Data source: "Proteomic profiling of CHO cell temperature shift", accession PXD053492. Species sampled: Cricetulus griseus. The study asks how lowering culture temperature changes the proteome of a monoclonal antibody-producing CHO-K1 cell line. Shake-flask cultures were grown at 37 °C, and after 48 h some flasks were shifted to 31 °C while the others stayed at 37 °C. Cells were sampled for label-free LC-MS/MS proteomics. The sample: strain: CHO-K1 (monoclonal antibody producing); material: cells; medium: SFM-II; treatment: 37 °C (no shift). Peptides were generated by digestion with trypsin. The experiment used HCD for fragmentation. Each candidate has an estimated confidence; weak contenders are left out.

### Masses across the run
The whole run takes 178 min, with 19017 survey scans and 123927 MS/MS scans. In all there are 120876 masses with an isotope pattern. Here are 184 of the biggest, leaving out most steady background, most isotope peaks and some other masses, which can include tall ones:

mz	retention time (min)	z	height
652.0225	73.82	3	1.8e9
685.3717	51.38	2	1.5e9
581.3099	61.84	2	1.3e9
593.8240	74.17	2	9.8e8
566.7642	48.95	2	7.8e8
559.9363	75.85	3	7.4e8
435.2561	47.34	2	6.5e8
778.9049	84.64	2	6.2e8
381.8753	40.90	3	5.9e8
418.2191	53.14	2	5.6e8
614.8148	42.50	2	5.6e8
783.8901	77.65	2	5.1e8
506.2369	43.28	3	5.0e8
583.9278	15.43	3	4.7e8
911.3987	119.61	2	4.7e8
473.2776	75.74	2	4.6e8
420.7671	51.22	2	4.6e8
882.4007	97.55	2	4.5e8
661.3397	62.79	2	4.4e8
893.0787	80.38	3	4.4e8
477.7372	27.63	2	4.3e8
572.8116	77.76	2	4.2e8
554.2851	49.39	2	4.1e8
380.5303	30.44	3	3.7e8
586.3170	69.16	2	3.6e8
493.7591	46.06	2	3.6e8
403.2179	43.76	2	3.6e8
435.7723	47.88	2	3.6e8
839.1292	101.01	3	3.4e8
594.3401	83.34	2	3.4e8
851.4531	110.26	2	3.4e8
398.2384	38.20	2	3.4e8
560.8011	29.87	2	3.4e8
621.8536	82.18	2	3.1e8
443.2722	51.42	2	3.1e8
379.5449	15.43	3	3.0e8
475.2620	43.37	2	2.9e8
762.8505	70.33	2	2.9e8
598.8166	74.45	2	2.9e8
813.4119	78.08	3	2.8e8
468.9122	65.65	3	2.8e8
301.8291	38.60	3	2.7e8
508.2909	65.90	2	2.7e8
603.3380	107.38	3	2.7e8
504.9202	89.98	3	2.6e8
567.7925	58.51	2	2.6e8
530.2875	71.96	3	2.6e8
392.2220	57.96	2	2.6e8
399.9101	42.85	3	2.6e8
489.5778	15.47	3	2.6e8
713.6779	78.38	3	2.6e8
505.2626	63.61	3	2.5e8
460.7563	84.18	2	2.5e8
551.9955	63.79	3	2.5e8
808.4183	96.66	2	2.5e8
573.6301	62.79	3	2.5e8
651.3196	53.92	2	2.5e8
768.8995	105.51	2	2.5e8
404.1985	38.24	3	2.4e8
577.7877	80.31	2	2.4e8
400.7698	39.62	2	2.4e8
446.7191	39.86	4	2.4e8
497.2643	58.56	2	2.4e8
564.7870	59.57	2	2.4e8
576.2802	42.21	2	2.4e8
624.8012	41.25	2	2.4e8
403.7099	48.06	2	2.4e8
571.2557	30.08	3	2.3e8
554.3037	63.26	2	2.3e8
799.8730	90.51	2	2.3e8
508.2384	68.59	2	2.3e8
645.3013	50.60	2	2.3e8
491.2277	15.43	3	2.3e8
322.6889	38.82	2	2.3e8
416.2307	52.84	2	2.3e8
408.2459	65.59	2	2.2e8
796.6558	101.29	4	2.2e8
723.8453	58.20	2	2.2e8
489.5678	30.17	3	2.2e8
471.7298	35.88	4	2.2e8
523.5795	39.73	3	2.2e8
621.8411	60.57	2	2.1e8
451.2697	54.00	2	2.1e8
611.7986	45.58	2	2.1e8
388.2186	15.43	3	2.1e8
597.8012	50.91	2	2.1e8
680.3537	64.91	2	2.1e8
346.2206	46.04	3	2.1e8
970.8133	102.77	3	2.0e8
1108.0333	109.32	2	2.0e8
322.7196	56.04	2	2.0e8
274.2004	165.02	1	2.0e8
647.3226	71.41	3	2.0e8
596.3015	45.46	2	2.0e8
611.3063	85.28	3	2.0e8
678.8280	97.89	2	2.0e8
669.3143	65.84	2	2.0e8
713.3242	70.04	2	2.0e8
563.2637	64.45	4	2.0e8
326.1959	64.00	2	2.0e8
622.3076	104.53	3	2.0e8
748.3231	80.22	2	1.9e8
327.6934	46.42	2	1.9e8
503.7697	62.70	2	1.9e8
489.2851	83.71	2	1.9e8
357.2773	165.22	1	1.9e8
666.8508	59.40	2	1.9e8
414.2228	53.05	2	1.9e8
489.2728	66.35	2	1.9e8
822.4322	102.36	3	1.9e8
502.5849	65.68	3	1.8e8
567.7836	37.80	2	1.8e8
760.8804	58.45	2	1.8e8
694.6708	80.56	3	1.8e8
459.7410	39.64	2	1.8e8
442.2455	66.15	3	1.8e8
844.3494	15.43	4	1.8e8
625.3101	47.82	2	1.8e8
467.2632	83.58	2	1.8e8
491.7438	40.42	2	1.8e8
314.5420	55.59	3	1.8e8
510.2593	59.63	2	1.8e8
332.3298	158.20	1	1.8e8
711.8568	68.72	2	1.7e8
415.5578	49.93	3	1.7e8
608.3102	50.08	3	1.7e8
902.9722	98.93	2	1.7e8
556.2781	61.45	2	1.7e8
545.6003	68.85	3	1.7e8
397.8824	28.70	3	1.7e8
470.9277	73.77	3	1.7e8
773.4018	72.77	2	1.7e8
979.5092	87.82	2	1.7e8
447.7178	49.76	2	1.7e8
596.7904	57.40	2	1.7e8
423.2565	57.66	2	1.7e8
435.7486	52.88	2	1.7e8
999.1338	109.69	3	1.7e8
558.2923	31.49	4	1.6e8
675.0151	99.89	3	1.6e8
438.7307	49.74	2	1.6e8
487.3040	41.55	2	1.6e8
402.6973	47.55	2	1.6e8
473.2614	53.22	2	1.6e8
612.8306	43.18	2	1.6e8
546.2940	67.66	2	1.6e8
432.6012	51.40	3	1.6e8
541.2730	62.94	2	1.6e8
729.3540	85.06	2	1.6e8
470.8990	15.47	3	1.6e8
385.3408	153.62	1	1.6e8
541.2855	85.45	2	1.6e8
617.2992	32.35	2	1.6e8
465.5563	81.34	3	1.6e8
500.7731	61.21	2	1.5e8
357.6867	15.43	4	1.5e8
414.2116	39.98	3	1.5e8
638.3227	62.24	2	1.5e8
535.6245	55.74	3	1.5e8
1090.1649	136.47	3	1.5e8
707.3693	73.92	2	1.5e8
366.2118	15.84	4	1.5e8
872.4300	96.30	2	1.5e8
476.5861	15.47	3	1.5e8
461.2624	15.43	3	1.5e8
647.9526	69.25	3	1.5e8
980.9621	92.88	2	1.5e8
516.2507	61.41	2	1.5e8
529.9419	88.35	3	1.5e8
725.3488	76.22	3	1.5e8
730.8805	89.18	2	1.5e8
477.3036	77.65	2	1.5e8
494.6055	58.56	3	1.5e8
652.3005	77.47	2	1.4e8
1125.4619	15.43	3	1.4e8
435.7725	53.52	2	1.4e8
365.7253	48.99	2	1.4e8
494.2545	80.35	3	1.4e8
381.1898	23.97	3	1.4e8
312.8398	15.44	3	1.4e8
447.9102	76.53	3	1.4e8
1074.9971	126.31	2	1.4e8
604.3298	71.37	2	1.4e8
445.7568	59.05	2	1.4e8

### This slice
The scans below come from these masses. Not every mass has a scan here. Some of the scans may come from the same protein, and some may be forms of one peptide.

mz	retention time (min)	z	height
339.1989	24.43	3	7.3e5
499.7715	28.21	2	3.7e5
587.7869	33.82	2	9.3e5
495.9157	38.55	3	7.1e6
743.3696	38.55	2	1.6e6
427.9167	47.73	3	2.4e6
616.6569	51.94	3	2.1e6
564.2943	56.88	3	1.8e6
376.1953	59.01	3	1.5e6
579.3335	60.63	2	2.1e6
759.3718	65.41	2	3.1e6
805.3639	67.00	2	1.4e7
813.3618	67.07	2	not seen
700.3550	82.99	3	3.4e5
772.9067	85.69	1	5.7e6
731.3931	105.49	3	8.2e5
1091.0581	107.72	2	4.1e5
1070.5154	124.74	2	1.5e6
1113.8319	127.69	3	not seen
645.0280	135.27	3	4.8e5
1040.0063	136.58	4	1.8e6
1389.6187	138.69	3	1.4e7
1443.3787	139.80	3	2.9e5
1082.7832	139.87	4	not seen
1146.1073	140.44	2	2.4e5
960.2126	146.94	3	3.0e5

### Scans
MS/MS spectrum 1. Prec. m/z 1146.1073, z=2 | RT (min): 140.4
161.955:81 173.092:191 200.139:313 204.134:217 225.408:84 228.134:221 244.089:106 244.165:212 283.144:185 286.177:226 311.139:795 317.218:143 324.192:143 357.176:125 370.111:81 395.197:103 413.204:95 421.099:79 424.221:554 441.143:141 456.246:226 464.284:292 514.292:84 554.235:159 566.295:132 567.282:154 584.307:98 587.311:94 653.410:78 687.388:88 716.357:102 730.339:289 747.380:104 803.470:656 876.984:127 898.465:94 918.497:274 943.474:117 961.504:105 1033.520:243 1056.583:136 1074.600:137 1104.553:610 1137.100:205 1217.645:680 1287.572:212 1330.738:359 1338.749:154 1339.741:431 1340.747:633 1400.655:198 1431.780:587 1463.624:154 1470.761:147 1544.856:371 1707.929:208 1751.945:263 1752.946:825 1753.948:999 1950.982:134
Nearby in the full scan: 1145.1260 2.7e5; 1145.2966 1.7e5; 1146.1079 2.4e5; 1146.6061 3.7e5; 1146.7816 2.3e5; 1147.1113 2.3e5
Ion assignments:
y2 +GK 204.134
y3 +I 317.218
y4 +F 464.284
y7 +PLE 803.470
y8 +D 918.497
y9 +D 1033.520
y10 +A 1104.553
y11 +L 1217.645
y12 +L 1330.738
y13 +T 1431.780
y14 +L 1544.856
y15 +Y 1707.929
y17 +DQ 1950.982
b2 +QV 228.134
b4 +LD 456.246
b5 +Q 584.307
b6 +Y 747.380
b8 +LT 961.504
b9 +L 1074.600
b3-17 324.192
b5-18 566.295
b5-17 567.282
b6-17 730.339
b8-18 943.474
b9-18 1056.583
b13-18 1470.761
a2 200.139
precursor-18^2 1137.100
internal-LDQ 357.176
Proposed peptide: QVLDQYLTLLADDPLEFIGK [0.99]
Source protein: DNA-directed RNA polymerase III subunit RPC3 (Polr3c, G3H2R8)

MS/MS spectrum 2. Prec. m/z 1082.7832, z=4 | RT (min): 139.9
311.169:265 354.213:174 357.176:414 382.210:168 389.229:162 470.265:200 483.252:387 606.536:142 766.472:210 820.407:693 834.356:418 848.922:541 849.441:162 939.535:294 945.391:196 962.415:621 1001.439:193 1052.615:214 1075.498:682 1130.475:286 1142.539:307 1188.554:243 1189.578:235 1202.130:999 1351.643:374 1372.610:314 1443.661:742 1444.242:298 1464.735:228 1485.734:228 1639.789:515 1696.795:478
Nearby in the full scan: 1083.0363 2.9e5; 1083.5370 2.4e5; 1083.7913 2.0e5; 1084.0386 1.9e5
Ion assignments:
y7 834.356
y8 +Q 962.415
y9 +L 1075.498
y11 +YL 1351.643
y12 +L 1464.735
y21^2 1202.130
b4 470.265
b8 1001.439
b9 +E 1130.475
b11 +LE 1372.610
b12 +A 1443.661
y8-17 945.391
internal-LDQ 357.176
internal-PGGVA 382.210
Proposed peptide: LLDQC(+57.02)ENQELEAPGGVATPPVYGQLLALYLLQNDMNNAR [0.90]
Source protein: COP9 signalosome complex subunit 8 (Cops8, G3IHZ2)

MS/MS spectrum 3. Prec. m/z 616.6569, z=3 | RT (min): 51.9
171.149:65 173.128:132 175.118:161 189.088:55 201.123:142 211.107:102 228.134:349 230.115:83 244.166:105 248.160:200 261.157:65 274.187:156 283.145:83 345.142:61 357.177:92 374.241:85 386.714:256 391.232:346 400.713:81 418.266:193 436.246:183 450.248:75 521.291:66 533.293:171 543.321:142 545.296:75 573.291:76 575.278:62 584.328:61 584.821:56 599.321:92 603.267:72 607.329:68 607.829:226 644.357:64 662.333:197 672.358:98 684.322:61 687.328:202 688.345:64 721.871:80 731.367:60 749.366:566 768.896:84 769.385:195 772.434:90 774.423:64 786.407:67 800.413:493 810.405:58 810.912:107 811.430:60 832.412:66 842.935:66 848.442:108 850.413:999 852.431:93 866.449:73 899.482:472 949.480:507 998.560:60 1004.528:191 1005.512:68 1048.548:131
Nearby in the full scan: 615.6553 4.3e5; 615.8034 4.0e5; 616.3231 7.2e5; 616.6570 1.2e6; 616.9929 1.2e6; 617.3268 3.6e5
Ion assignments:
y2 +TK 248.160
y4 +GI 418.266
y5 +D 533.293
y6 +E 662.333
y7 +S 749.366
y8 +T 850.413
y9 +V 949.480
y10 +V 1048.548
y15^2 810.912
b2 +VQ 228.134
b3 +E 357.177
b6 +SKD 687.328
b7 +I 800.413
b7^2 400.713
b8 +V 899.482
b8^2 450.248
b9 +V 998.560
y4-17^2 201.123
y8-18 832.412
b2-17 211.107
b11-18^2 584.821
internal-TS 189.088
internal-QES 345.142
Proposed peptide: VQESKDIVVTSEDGITK [0.99]
Source protein: Enoyl-CoA delta isomerase 2 (H671_3g10498, A0A061I6T9)

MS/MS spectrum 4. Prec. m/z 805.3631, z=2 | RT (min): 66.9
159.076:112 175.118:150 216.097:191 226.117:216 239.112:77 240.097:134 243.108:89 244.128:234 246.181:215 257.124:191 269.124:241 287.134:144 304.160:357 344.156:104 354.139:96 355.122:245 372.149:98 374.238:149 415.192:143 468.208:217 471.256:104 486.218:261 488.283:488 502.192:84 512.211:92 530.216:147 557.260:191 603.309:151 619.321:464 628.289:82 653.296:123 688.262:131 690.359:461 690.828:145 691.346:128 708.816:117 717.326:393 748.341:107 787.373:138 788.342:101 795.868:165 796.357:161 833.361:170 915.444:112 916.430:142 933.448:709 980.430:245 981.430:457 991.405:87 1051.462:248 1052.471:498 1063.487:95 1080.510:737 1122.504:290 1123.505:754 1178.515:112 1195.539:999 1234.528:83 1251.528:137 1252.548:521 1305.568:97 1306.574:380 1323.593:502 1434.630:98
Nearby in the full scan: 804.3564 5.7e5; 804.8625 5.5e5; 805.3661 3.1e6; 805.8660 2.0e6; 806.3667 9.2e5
Ion assignments:
y2 +VK 246.181
y3 +Q 374.238
y4 +N 488.283
y5 +M 619.321
y6 +A 690.359
y8 +EN 933.448
y9 +F 1080.510
y10 +D 1195.539
y11 +Q 1323.593
b2 +AS 159.076
b3 +Q 287.134
b4 +Q 415.192
b5 +D 530.216
b9 991.405
y4-17 471.256
y7-17 787.373
y9-17 1063.487
y10-17 1178.515
y11-17 1306.574
y11-18^2 653.296
y12-17 1434.630
y12-18^2 717.326
b3-18 269.124
b5-18 512.211
precursor-18^2 796.357
internal-SQ 216.097
internal-NQ 243.108
internal-QQ 257.124
internal-SQQ 344.156
internal-QQD 372.149
Proposed peptide: ASQQDFENAMNQVK [0.99]
Source protein: Enoyl-CoA delta isomerase 2 (H671_3g10498, A0A061I6T9)

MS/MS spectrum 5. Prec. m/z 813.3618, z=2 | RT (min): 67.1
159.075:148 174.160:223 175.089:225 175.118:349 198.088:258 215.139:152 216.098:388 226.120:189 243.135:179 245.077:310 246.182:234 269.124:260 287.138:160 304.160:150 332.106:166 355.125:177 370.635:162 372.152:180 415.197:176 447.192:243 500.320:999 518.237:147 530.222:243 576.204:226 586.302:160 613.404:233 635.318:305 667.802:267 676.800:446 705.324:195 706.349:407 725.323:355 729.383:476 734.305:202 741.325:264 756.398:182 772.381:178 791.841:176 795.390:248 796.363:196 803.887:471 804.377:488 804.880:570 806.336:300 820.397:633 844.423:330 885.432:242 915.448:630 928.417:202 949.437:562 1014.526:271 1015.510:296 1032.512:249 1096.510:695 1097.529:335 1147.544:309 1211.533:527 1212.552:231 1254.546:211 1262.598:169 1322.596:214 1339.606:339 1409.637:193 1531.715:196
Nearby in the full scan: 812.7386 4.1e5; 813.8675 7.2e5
Compared with scan 4, this peptide measures about 16.00 Da heavier. Shared peaks include scan 4's b2, b3, b4, b5 and y2. Moved by the same mass: that scan's y5 to 635.318, y6 to 706.349, y8 to 949.437, y9 to 1096.510, y10 to 1211.533.
Ion assignments:
y2 +VK 246.182
y5 +M(+15.99)NQ 635.318
y6 +A 706.349
y7 +N 820.397
y8 +E 949.437
y9 +F 1096.510
y10 +D 1211.533
y11 +Q 1339.606
b2 +AS 159.075
b3 +Q 287.138
b4 +Q 415.197
b5 +D 530.222
b7 +FE 806.336
y7-64 756.398
y9-64 1032.512
y10-64 1147.544
y12-18^2 725.323
b3-18 269.124
internal-QQD 372.152
Proposed peptide: ASQQDFENAM(+15.99)NQVK [0.99]
Source protein: Enoyl-CoA delta isomerase 2 (H671_3g10498, A0A061I6T9)

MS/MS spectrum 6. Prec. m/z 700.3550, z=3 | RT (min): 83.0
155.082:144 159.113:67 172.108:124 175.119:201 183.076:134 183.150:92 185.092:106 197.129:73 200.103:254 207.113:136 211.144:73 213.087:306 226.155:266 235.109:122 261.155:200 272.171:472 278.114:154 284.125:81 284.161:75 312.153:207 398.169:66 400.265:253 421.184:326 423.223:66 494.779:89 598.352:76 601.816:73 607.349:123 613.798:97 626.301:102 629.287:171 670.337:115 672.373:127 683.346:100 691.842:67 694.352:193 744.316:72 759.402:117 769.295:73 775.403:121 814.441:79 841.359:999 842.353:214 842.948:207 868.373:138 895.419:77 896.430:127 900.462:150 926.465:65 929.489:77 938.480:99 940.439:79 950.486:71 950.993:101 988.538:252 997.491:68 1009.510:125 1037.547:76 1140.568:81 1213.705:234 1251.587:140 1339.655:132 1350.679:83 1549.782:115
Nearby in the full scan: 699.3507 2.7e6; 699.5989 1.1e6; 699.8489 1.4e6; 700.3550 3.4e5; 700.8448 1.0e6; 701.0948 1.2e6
Ion assignments:
y2 +NK 261.155
y9 988.538
y9^2 494.779
y11 +PK 1213.705
y11^2 607.349
y18^2 950.486
b2 +QA 200.103
y11-18^2 598.352
b2-17 183.076
b3-17 284.125
b4-18 398.169
b8-18 769.295
b9-18 868.373
a2 172.108
precursor-18^3 694.352
y18^2 M+1 950.993
Proposed peptide: QATDGPCNVPKPGVFDLVNK [0.60]
Source protein: Enoyl-CoA delta isomerase 2 (H671_3g10498, A0A061I6T9), if the peptide is right

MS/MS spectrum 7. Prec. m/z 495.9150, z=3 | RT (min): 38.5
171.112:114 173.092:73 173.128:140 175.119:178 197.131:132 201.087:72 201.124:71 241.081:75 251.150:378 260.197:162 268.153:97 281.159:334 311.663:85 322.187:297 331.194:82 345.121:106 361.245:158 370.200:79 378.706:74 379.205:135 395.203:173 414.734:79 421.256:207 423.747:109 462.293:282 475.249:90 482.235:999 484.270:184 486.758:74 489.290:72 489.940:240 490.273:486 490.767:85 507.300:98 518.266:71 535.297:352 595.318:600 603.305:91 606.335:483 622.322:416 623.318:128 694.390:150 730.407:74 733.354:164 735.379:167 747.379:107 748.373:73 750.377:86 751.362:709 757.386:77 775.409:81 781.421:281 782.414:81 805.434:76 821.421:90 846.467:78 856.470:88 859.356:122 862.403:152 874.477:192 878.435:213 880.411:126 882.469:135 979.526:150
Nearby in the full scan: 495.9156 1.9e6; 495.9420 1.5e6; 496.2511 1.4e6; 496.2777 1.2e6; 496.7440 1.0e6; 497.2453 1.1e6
Ion assignments:
y2 +LK 260.197
y3 +T 361.245
y4 +T 462.293
y5 +C(+57.02) 622.322
y5^2 311.663
y6 +E 751.362
y7 +E 880.411
b2 +LH 251.150
b3 +A 322.187
b4 +V 421.256
b5 +N 535.297
b5^2 268.153
b6 +A 606.335
b7 +E 735.379
y6-18 733.354
y7-18 862.403
Proposed peptide: LHAVNAEEC(+57.02)TTLK [0.99]
Source protein: Enoyl-CoA delta isomerase 2 (H671_3g10498, A0A061I6T9)
Another precursor seems to contribute: QKIHPTSVISGYR (3+, m/z 495.94): y1 175.119, y3 395.203, y4 482.235, b4 507.300, y5 595.318, y6 694.390, y7 781.421, y8 882.469, y9 979.526

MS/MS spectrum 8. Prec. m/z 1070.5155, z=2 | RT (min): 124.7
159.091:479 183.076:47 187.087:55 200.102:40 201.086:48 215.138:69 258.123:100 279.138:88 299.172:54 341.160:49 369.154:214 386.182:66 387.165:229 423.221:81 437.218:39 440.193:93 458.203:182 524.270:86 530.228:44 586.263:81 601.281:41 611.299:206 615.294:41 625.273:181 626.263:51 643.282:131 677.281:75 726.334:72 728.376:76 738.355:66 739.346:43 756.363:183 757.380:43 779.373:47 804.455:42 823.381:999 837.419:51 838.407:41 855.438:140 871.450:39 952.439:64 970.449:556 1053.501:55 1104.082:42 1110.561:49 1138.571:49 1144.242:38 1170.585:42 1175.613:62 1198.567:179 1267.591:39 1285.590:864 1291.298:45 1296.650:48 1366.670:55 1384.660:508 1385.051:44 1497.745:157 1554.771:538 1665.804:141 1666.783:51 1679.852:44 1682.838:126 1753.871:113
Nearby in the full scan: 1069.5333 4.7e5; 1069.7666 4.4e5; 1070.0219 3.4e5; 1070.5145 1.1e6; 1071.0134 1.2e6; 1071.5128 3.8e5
Ion assignments:
y3 +FEK 423.221
y4 +T 524.270
y5 +S 611.299
y6 +D 726.334
y7 +P 823.381
y8 +F 970.449
y10 +EV 1198.567
y11 +S 1285.590
y12 +V 1384.660
y13 +L 1497.745
y14 +G 1554.771
y15 +Q 1682.838
y16 +A 1753.871
b2 +EA 201.086
b3 +W 387.165
b4 +A 458.203
b5 +Q 586.263
b6 +G 643.282
b7 +L 756.363
b8 +V 855.438
b11 +SEV 1170.585
y8-18 952.439
y11-18 1267.591
y12-18 1366.670
y15-17 1665.804
b2-18 183.076
b3-18 369.154
b4-18 440.193
b6-18 625.273
b6-17 626.263
b7-18 738.355
b7-17 739.346
b8-18 837.419
b8-17 838.407
b10-18 1053.501
a7 728.376
internal-AQ 200.102
internal-AW 258.123
internal-QGL 299.172
internal-WAQ 386.182
internal-PDSTFE 677.281
immonium W 159.091
Proposed peptide: EAWAQGLVSEVFPDSTFEK [0.99]
Source protein: Enoyl-CoA delta isomerase 2 (H671_3g10498, A0A061I6T9)

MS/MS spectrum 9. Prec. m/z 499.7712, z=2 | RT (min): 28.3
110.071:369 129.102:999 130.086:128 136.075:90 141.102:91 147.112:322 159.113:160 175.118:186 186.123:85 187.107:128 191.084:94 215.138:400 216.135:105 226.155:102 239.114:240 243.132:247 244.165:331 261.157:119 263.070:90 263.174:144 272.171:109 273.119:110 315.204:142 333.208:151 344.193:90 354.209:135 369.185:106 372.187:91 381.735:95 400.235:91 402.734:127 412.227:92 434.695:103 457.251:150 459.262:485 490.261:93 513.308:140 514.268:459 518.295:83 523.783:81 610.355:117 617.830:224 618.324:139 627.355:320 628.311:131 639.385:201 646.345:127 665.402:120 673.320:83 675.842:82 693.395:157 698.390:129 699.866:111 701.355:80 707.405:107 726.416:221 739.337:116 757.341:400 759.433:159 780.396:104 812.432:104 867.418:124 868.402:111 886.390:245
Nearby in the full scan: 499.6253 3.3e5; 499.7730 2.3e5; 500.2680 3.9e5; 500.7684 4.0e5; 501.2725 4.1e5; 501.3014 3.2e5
Ion assignments:
y1 +R 175.118
y4 +PQG 457.251
y5 +G 514.268
y6 +L 627.355
y7 +A 698.390
y8 +N 812.432
b2 +VS 187.107
b4 +NA 372.187
a2 159.113
a4 344.193
Proposed peptide: VSNALGPQGR [0.99]
Source protein: Lysyl oxidase homolog 4 (Loxl4, A0A9J7FPG9)

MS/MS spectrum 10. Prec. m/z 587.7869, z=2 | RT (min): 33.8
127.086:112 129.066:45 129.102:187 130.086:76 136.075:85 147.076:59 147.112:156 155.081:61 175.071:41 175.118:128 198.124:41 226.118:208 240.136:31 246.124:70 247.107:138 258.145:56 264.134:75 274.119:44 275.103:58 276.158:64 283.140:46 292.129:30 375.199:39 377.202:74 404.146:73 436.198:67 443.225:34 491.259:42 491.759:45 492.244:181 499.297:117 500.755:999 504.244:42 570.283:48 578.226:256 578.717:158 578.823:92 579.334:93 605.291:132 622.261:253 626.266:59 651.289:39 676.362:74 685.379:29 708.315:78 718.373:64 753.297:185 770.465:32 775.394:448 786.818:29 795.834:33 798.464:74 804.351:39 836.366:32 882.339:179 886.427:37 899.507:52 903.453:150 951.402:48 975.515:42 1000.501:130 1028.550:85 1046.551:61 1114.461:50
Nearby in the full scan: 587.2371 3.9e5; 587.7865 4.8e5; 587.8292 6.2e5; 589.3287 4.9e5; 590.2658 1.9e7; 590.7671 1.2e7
Ion assignments:
y1 +R 175.118
y3 +AE 375.199
y4 +E 504.244
y5 +T 605.291
y6 +L 718.373
y7 +G 775.394
y8 +Q 903.453
y9 +P 1000.501
y9^2 500.755
b2 +SS 175.071
b6 570.283
y8-17 886.427
y8-18^2 443.225
y9-17^2 492.244
a2 147.076
internal-PQG 283.140
Proposed peptide: SSPQGLTEAER [0.99]
Source protein: Nuclear factor NF-kappa-B p100 subunit (Nfkb2, A0A9J7JKN4)
Another precursor seems to contribute: QYEMGEC(+57.02)TR (2+, m/z 587.24): b2 292.129, y3 436.198, y5 622.261, y6 753.297, y7 882.339

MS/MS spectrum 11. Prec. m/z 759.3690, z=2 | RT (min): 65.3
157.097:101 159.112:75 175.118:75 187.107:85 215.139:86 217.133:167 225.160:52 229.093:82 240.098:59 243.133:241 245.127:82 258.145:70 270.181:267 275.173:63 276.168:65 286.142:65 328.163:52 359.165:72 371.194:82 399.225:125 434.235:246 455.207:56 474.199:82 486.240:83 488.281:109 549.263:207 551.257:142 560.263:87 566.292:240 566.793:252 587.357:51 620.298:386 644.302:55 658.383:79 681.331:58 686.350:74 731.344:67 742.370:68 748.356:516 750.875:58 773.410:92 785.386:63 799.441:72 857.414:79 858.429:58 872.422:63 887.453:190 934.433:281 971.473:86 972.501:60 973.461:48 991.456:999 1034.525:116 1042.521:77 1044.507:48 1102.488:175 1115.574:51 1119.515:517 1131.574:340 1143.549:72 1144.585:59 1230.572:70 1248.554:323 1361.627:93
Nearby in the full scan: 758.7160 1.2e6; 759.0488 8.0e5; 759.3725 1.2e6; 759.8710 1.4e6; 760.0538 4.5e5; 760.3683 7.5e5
Ion assignments:
y1 +R 175.118
y2 +T 276.168
y4 +SA 434.235
y5 +D 549.263
y6 +A 620.298
y7 +Q 748.356
y8 +W 934.433
y9 +G 991.456
y10 +Q 1119.515
y10^2 560.263
y11 +E 1248.554
y12 +L 1361.627
y12^2 681.331
b2 +GV 157.097
b3 +L 270.181
b4 +E 399.225
y10-17 1102.488
y10-18^2 551.257
b6-18 566.292
internal-LE-28 215.139
internal-LE 243.133
internal-LEQ 371.194
Proposed peptide: GVLEQGWQADSATR [0.99]
Source protein: COP9 signalosome complex subunit 8 (Cops8, G3IHZ2)

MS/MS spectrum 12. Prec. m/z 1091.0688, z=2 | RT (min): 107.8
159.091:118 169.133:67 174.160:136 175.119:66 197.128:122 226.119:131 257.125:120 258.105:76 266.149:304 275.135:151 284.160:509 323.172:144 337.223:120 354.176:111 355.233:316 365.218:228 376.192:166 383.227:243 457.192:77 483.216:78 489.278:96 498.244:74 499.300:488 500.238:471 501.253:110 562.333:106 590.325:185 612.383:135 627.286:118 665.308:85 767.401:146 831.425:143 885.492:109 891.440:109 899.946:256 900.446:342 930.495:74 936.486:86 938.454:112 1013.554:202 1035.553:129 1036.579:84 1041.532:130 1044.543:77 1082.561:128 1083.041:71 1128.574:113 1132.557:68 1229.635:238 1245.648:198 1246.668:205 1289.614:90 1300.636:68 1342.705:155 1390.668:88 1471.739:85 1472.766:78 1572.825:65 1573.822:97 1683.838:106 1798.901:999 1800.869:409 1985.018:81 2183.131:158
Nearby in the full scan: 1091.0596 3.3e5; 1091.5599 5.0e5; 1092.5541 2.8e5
Ion assignments:
y1 +R 175.119
y5 499.300
y6 +L 612.383
y8 +SW 885.492
y9 +Q 1013.554
y10 +D 1128.574
y11 +T 1229.635
y12 +L 1342.705
y13 +E 1471.739
y14 +T 1572.825
y16 +PE 1798.901
y16^2 899.946
y18 +SV 1985.018
y19^2 +P 1041.532
b2 +VP 197.128
b3 +S 284.160
b4 +V 383.227
y15-18 1683.838
y16-17^2 891.440
b3-18 266.149
b4-18 365.218
b10-18 1035.553
a2 169.133
a4 355.233
precursor-17^2 1082.561
internal-PAG 226.119
internal-PETE 457.192
immonium W 159.091
y16^2 M+1 900.446
y14 M+1 1573.822
Proposed peptide: VPSVPETELTDQSWLPAGVR [0.90]
Source protein: Nucleolar protein 6 (Nol6, A0A8C2MS37)
Another precursor seems to contribute: LNDHFPLVVWQTGSGTQTNMNVNEVISNR (3+, m/z 1090.87): y3 376.192, y4 489.278, b5 627.286, y7 831.425, y8 930.495, b8 936.486, y9 1044.543, y12 1390.668

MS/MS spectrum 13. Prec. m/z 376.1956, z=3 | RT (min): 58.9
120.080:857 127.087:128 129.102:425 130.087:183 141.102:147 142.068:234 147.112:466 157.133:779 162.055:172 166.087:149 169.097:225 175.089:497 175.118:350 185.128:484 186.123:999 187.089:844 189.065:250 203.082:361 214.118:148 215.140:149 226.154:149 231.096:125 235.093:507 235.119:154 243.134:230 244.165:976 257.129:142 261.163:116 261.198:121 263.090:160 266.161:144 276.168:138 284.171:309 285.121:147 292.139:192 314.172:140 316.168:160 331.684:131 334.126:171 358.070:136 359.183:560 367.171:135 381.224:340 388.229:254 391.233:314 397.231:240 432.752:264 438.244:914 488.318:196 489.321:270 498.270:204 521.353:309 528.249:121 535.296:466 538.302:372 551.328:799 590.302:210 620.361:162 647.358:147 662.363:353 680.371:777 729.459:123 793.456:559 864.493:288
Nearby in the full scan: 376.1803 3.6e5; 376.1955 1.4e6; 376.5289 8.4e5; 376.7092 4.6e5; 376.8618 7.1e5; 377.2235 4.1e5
Ion assignments:
y1 +K 147.112
y2 +H 284.171
y3 +P 381.224
y4 +G 438.244
y5 +L 551.328
y5^2 276.168
y6 +E 680.371
y7 +L 793.456
y7^2 397.231
y8 +A 864.493
y8^2 432.752
y9^2 +M 498.270
b2 +MM 263.090
b3 +A 334.126
y1-18 129.102
y1-17 130.087
y2-18 266.161
y6-18 662.363
y6-18^2 331.684
y7-18^2 388.229
a2 235.093
internal-GPH 292.139
internal-ALE 314.172
internal-MAL 316.168
Proposed peptide: MMALELGPHK [0.99]
Source protein: L-xylulose reductase (Dcxr, G3GXD0)

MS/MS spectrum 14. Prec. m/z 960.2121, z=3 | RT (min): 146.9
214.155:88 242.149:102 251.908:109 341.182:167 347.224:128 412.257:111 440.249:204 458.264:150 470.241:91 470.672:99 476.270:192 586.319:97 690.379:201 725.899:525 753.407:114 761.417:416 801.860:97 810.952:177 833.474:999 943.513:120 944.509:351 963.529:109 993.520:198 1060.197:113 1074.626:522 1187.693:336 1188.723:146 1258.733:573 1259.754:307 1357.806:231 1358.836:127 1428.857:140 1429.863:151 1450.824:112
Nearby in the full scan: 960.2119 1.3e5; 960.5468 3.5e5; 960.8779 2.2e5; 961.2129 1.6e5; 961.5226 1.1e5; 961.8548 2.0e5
Ion assignments:
y3 +VTK 347.224
y4 +E 476.270
y7 +PFL 833.474
y9 +LQ 1074.626
y10 +L 1187.693
y11 +A 1258.733
y12 +V 1357.806
y13 +A 1428.857
b5 458.264
y8-18 943.513
y8-17 944.509
b4-18 341.182
b5-18 440.249
internal-LQ-28 214.155
internal-LQ 242.149
internal-PFLEV 586.319
y13 M+1 1429.863
Proposed peptide: ALSSVGPVDLLVNNAAVALLQPFLEVTK [0.90]
Source protein: L-xylulose reductase (Dcxr, G3GXD0)

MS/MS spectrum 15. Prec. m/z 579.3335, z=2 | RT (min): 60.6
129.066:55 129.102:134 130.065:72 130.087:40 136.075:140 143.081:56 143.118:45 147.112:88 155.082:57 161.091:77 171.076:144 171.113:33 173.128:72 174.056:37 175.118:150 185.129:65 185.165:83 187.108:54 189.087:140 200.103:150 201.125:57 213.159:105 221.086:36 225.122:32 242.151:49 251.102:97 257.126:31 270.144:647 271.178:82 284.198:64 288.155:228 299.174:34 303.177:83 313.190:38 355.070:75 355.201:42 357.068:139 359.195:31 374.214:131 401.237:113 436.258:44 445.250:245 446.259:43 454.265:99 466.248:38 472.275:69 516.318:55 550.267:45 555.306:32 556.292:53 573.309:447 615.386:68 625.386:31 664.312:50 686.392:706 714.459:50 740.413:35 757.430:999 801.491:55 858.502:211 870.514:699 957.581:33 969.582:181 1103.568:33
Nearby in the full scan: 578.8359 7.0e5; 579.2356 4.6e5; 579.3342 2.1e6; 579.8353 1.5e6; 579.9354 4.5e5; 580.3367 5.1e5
Ion assignments:
y1 +R 175.118
y3 +GA 303.177
y4 +A 374.214
y5 +A 445.250
y6 +Q 573.309
y7 +L 686.392
y8 +A 757.430
y9 +L 870.514
y10 +V 969.582
b2 +ST 189.087
b3 +V 288.155
b4 +L 401.237
b5 +A 472.275
b2-18 171.076
b3-18 270.144
b5-18 454.265
a2 161.091
internal-AG 129.066
internal-AA 143.081
internal-TV-28 173.128
internal-LA 185.129
internal-VL-28 185.165
internal-QA 200.103
internal-TV 201.125
internal-VL 213.159
internal-LQ 242.151
internal-VLA 284.198
Proposed peptide: STVLALQAAGAR [0.99]
Source protein: L-xylulose reductase (Dcxr, G3GXD0)

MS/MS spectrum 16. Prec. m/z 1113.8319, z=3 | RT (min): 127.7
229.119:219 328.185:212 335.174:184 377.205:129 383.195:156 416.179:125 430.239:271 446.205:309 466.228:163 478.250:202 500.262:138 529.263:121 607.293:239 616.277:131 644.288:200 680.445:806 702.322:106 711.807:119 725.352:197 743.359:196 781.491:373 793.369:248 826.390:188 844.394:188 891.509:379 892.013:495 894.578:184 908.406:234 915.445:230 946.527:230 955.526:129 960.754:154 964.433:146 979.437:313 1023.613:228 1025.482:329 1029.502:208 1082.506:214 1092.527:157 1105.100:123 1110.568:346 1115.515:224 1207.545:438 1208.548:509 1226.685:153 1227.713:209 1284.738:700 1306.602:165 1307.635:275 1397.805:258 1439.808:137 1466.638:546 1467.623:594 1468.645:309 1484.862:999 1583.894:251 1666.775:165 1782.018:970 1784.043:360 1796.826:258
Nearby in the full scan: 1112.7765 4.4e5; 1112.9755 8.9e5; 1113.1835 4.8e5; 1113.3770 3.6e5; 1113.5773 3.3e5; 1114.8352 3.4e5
Ion assignments:
y3 +TEK 377.205
y4 +T 478.250
y5 +E 607.293
y6 +W 793.369
y7 +D 908.406
y8 +A 979.437
y9 +L 1092.527
y10 +D 1207.545
y11 +V 1306.602
y12 +C(+57.02) 1466.638
y14 +TV 1666.775
b4 416.179
b5 +L 529.263
b6 +D 644.288
b8 +SL 844.394
b9 +A 915.445
b8-18 826.390
internal-VDL 328.185
internal-PGVE 383.195
y10 M+1 1208.548
Proposed peptide: TQADLDSLASEC(+57.02)PGVETVC(+57.02)VDLADWETTEK [0.99]
Source protein: L-xylulose reductase (Dcxr, G3GXD0)

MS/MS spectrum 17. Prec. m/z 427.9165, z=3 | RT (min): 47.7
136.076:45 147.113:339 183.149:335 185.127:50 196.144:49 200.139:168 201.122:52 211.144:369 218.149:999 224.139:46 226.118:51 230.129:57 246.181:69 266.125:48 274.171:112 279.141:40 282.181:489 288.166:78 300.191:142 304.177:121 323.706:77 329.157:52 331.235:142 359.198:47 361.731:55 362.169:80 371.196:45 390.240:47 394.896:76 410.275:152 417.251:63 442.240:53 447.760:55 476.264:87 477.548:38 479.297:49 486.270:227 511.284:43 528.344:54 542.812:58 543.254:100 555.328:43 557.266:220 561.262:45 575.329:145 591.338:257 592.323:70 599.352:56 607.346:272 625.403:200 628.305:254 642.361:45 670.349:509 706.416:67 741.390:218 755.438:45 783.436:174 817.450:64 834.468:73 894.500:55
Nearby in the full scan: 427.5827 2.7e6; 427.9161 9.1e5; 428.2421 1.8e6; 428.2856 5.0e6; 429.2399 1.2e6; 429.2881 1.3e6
Ion assignments:
y1 +K 147.113
y2 +V 246.181
y5 +PYT 607.346
y5^2 304.177
y6 +V 706.416
y7 +Q 834.468
y8^2 +H 486.270
y9^2 +L 542.812
y10^2 +P 591.338
b4^2 224.139
b5 +Q 575.329
b5^2 288.166
y7-17 817.450
internal-PYT 362.169
internal-PLHQ 476.264
immonium Y 136.076
Proposed peptide: VPLHQVPYTVK as its M+1 isotope [0.99]
Source protein: Nucleolar protein 6 (Nol6, A0A8C2MS37)

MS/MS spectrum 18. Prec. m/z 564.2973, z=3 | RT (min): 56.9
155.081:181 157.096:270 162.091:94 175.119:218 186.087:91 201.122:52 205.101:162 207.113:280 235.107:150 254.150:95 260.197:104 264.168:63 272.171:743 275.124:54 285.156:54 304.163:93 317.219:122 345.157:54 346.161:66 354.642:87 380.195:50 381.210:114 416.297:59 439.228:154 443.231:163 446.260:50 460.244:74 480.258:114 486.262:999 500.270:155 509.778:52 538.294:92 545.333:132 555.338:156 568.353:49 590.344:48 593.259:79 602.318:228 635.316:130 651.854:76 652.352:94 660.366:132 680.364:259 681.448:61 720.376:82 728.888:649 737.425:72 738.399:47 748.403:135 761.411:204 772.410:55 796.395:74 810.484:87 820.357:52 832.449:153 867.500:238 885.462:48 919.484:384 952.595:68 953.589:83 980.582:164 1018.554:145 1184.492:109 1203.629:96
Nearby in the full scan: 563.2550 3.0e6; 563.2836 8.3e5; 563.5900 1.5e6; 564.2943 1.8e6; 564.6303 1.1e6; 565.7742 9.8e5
Ion assignments:
y1 +R 175.119
y3 +IK 416.297
y5 +DE 660.366
y6 +T 761.411
y6^2 381.210
y7 +A 832.449
y8 +S 919.484
y8^2 460.244
y9 +V 1018.554
y9^2 509.778
y11 +GQ 1203.629
y11^2 602.318
y12^2 +V 651.854
y13^2 +G 680.364
y14^2 +P 728.888
y14^3 486.262
b2 +FS 235.107
y4-18^2 264.168
y14-17^2 720.376
a2 207.113
a3 304.163
internal-PGV 254.150
internal-VGQ 285.156
internal-PGVGQ 439.228
internal-PGVGQV 538.294
y12^2 M+1 652.352
Proposed peptide: FSPGVGQVSATDEIKR [0.99]
Source protein: E3 ubiquitin-protein ligase (Ubr2, A0A9J7EYS2)
Another precursor seems to contribute: RVLQALEGLK (2+, m/z 563.85): y2 260.197, y3 317.219, y4 446.260, b5 568.353, b7 810.484, b8 867.500, b9 980.582

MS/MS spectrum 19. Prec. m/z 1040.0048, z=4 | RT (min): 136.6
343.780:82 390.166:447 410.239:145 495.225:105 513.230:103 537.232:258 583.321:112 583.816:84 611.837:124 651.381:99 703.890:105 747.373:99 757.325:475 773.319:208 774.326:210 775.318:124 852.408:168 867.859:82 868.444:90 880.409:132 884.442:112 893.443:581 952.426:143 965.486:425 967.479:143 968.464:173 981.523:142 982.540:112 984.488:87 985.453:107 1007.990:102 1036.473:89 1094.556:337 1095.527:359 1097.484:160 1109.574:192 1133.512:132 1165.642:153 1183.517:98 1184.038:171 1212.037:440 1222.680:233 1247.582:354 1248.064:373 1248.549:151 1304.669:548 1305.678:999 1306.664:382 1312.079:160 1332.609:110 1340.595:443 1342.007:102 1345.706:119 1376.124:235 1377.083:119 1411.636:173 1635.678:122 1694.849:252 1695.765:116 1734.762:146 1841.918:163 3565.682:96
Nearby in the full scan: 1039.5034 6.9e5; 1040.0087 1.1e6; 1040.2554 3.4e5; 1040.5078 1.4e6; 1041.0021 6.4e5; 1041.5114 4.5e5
Ion assignments:
y16^2 952.426
y20^2 1183.517
y21^2 +G 1212.037
y22^2 +A 1247.582
y23^2 +E 1312.079
y24^2 +G 1340.595
y25^2 +A 1376.124
y26^2 +A 1411.636
b4 410.239
b6 +LQ 651.381
b10 1109.574
b11 +L 1222.680
Proposed peptide: LQPALQTLDELLAAGEAGTFDVAVVDADKENC(+57.02)TAYYER [0.90]
Source protein: Catechol O-methyltransferase domain-containing protein 1 (Comtd1, G3GWR3)

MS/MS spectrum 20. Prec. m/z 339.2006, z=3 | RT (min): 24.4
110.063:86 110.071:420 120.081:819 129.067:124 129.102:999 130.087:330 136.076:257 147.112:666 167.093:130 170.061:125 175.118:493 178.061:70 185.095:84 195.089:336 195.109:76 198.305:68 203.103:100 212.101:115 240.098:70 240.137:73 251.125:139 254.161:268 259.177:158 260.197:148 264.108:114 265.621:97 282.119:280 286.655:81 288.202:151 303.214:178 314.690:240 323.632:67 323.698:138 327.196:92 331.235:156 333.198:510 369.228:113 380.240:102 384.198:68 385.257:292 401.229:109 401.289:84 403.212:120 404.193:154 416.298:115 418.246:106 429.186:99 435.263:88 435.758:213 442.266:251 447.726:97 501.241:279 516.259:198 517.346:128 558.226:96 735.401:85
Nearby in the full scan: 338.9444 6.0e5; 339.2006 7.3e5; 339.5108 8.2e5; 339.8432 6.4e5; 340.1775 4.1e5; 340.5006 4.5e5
Ion assignments:
y1 +R 175.118
y2 +K 303.214
y3 +L 416.298
y4 +T 517.346
y4^2 259.177
y5^2 +E 323.698
y6^2 +L 380.240
y5-18^2 314.690
y7-18^2 435.263
y7-17^2 435.758
b2-17 240.098
precursor-18^3 333.198
Proposed peptide: QQLETLKR [0.99]
Source protein: DNA-directed RNA polymerase III subunit RPC3 (Polr3c, G3H2R8)

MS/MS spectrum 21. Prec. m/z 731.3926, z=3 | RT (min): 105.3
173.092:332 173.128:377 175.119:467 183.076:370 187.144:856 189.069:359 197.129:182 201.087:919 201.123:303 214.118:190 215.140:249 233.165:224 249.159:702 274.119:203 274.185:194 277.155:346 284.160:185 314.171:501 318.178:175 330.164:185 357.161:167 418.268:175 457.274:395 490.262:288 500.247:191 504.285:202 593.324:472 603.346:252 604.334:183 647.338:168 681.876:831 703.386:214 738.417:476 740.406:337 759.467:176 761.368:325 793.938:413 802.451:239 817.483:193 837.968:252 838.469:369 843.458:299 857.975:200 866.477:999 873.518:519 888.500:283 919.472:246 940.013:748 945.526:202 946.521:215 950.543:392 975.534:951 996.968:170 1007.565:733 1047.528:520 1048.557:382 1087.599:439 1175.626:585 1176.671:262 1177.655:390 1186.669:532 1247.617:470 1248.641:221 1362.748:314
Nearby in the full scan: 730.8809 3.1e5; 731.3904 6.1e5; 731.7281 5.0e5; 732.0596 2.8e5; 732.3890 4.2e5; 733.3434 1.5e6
Ion assignments:
y1 +R 175.119
y2 +V 274.185
y4 +SE 490.262
y5 +L 603.346
y6 +H 740.406
y8 +PI 950.543
y9 +G 1007.565
y9^2 504.285
y11 +GL 1177.655
y13 +GQ 1362.748
y13^2 681.876
y14^2 +L 738.417
y15^2 +Q 802.451
y16^2 +A 837.968
y17^2 +G 866.477
y18^2 +F 940.013
b2 +EA 201.087
b3 +L 314.171
y15-17^2 793.938
y17-17^2 857.975
b2-18 183.076
b5-18 500.247
b17-17^2 843.458
a2 173.092
internal-LS-28 173.128
internal-LS 201.123
internal-LSE 330.164
y16^2 M+1 838.469
Proposed peptide: EALFGAQLGQGLGPIHLSEVR [0.90]
Source protein: Lysyl oxidase homolog 4 (Loxl4, A0A9J7FPG9)

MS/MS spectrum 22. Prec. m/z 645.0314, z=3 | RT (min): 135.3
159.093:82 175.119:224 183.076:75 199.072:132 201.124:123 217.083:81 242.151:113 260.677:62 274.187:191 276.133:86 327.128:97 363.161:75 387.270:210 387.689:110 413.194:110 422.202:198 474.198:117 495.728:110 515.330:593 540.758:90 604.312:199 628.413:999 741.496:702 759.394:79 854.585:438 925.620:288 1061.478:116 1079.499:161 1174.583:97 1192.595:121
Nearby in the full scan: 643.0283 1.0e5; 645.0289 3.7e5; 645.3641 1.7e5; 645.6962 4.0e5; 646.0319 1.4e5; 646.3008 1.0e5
Ion assignments:
y1 +R 175.119
y2 +V 274.187
y3 +L 387.270
y4 +Q 515.330
y5 +L 628.413
y6 +I 741.496
y7 +L 854.585
y8 +A 925.620
b6 604.312
b11 1079.499
b12 +L 1192.595
b2-17 199.072
b4-17 327.128
b5-17 474.198
b11-18 1061.478
b12-18 1174.583
internal-LS 201.124
internal-SE 217.083
internal-LQ 242.151
internal-GAF 276.133
Proposed peptide: QSGAFLSTSEALILQLVR [0.99]
Source protein: Isochorismatase domain-containing protein 2A isoform X2 (LOC100767490, A0A9J7K9I8)

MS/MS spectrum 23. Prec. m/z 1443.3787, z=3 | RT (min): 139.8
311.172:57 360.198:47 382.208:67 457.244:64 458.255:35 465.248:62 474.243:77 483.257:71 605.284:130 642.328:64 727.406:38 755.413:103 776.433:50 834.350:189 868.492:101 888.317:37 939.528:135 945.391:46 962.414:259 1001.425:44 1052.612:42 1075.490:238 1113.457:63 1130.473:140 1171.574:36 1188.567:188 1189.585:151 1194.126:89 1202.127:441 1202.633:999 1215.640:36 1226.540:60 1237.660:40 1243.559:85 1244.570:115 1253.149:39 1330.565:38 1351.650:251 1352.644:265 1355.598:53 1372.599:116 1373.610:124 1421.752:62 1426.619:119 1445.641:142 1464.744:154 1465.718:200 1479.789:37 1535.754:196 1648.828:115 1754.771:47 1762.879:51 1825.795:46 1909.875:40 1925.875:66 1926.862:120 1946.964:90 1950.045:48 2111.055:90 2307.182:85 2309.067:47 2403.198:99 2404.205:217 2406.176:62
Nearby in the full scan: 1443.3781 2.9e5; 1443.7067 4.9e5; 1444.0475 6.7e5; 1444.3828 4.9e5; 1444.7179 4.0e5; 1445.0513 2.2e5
Same neutral mass as scan 2, in a different charge state and at about the same time. Shared peaks include that scan's b9, b11, y7, y8, y9, y11, y12 and y21^2.
Ion assignments:
y3 +NAR 360.198
y4 +N 474.243
y5 +M 605.284
y7 +ND 834.350
y8 +Q 962.414
y9 +L 1075.490
y10 +L 1188.567
y11 +Y 1351.650
y12 +L 1464.744
y13 +A 1535.754
y14 +L 1648.828
y21^2 1202.127
b8 1001.425
b9 +E 1130.473
b10 +L 1243.559
b11 +E 1372.599
b18 1925.875
y8-17 945.391
y10-17 1171.574
b9-17 1113.457
b10-17 1226.540
b11-17 1355.598
b12-17 1426.619
internal-PGGV 311.172
internal-PGGVA 382.208
internal-PPVY 457.244
internal-PGGVAT 483.257
y21^2 M+1 1202.633
b10 M+1 1244.570
y11 M+1 1352.644
b11 M+1 1373.610
Proposed peptide: LLDQC(+57.02)ENQELEAPGGVATPPVYGQLLALYLLQNDMNNAR [0.90]
Source protein: COP9 signalosome complex subunit 8 (Cops8, G3IHZ2)

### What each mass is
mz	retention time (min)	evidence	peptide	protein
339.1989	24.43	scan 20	QQLETLKR	Polr3c
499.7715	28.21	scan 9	VSNALGPQGR	Loxl4
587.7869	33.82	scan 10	SSPQGLTEAER	Nfkb2
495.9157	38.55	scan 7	LHAVNAEEC(+57.02)TTLK	Enoyl-CoA delta isomerase 2 (A0A061I6T9)
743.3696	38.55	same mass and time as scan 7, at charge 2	LHAVNAEEC(+57.02)TTLK	Enoyl-CoA delta isomerase 2 (A0A061I6T9)
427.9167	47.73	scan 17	VPLHQVPYTVK as its M+1 isotope	Nol6
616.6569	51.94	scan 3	VQESKDIVVTSEDGITK	Enoyl-CoA delta isomerase 2 (A0A061I6T9)
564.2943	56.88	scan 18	FSPGVGQVSATDEIKR	Ubr2
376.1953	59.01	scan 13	MMALELGPHK	Dcxr
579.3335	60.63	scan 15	STVLALQAAGAR	Dcxr
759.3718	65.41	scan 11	GVLEQGWQADSATR	Cops8
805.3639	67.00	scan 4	ASQQDFENAMNQVK	Enoyl-CoA delta isomerase 2 (A0A061I6T9)
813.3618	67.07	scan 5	ASQQDFENAM(+15.99)NQVK	Enoyl-CoA delta isomerase 2 (A0A061I6T9)
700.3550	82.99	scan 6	QATDGPCNVPKPGVFDLVNK (uncertain)	Enoyl-CoA delta isomerase 2 (A0A061I6T9), if the peptide is right
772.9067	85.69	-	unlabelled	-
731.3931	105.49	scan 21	EALFGAQLGQGLGPIHLSEVR	Loxl4
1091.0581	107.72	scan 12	VPSVPETELTDQSWLPAGVR	Nol6
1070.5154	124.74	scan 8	EAWAQGLVSEVFPDSTFEK	Enoyl-CoA delta isomerase 2 (A0A061I6T9)
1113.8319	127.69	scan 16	TQADLDSLASEC(+57.02)PGVETVC(+57.02)VDLADWETTEK	Dcxr
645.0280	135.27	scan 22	QSGAFLSTSEALILQLVR	Isochorismatase domain-containing protein 2A isoform X2 (A0A9J7K9I8)
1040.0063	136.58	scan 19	LQPALQTLDELLAAGEAGTFDVAVVDADKENC(+57.02)TAYYER	Comtd1
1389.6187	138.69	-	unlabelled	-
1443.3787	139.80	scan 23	LLDQC(+57.02)ENQELEAPGGVATPPVYGQLLALYLLQNDMNNAR	Cops8
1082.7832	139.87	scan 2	LLDQC(+57.02)ENQELEAPGGVATPPVYGQLLALYLLQNDMNNAR	Cops8
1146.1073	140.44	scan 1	QVLDQYLTLLADDPLEFIGK	Polr3c
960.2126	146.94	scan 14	ALSSVGPVDLLVNNAAVALLQPFLEVTK	Dcxr

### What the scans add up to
- Scans 1 and 20: 2 peptides of DNA-directed RNA polymerase III subunit RPC3 (Polr3c, G3H2R8). These scans cover residues 305-324 and 496-503 of its 533 residues.
- Scans 2, 11 and 23: 2 peptides of COP9 signalosome complex subunit 8 (Cops8, G3IHZ2). These scans cover residues 16-54 and 147-160 of its 209 residues.
- Scans 3, 4, 5, 7 and 8: 4 peptides of Enoyl-CoA delta isomerase 2 (H671_3g10498, A0A061I6T9). These scans cover residues 87-100, 185-201, 358-376 and 408-420 of its 442 residues. Scan 6 may belong here too.
- Scans 9 and 21: 2 peptides of Lysyl oxidase homolog 4 (Loxl4, A0A9J7FPG9). These scans cover residues 146-155 and 361-381 of its 758 residues.
- Scans 12 and 17: 2 peptides of Nucleolar protein 6 (Nol6, A0A8C2MS37). These scans cover residues 114-144 of its 1141 residues.
- Scans 13, 14, 15 and 16: 4 peptides of L-xylulose reductase (Dcxr, G3GXD0). These scans cover residues 22-33, 40-97 and 162-171 of its 244 residues.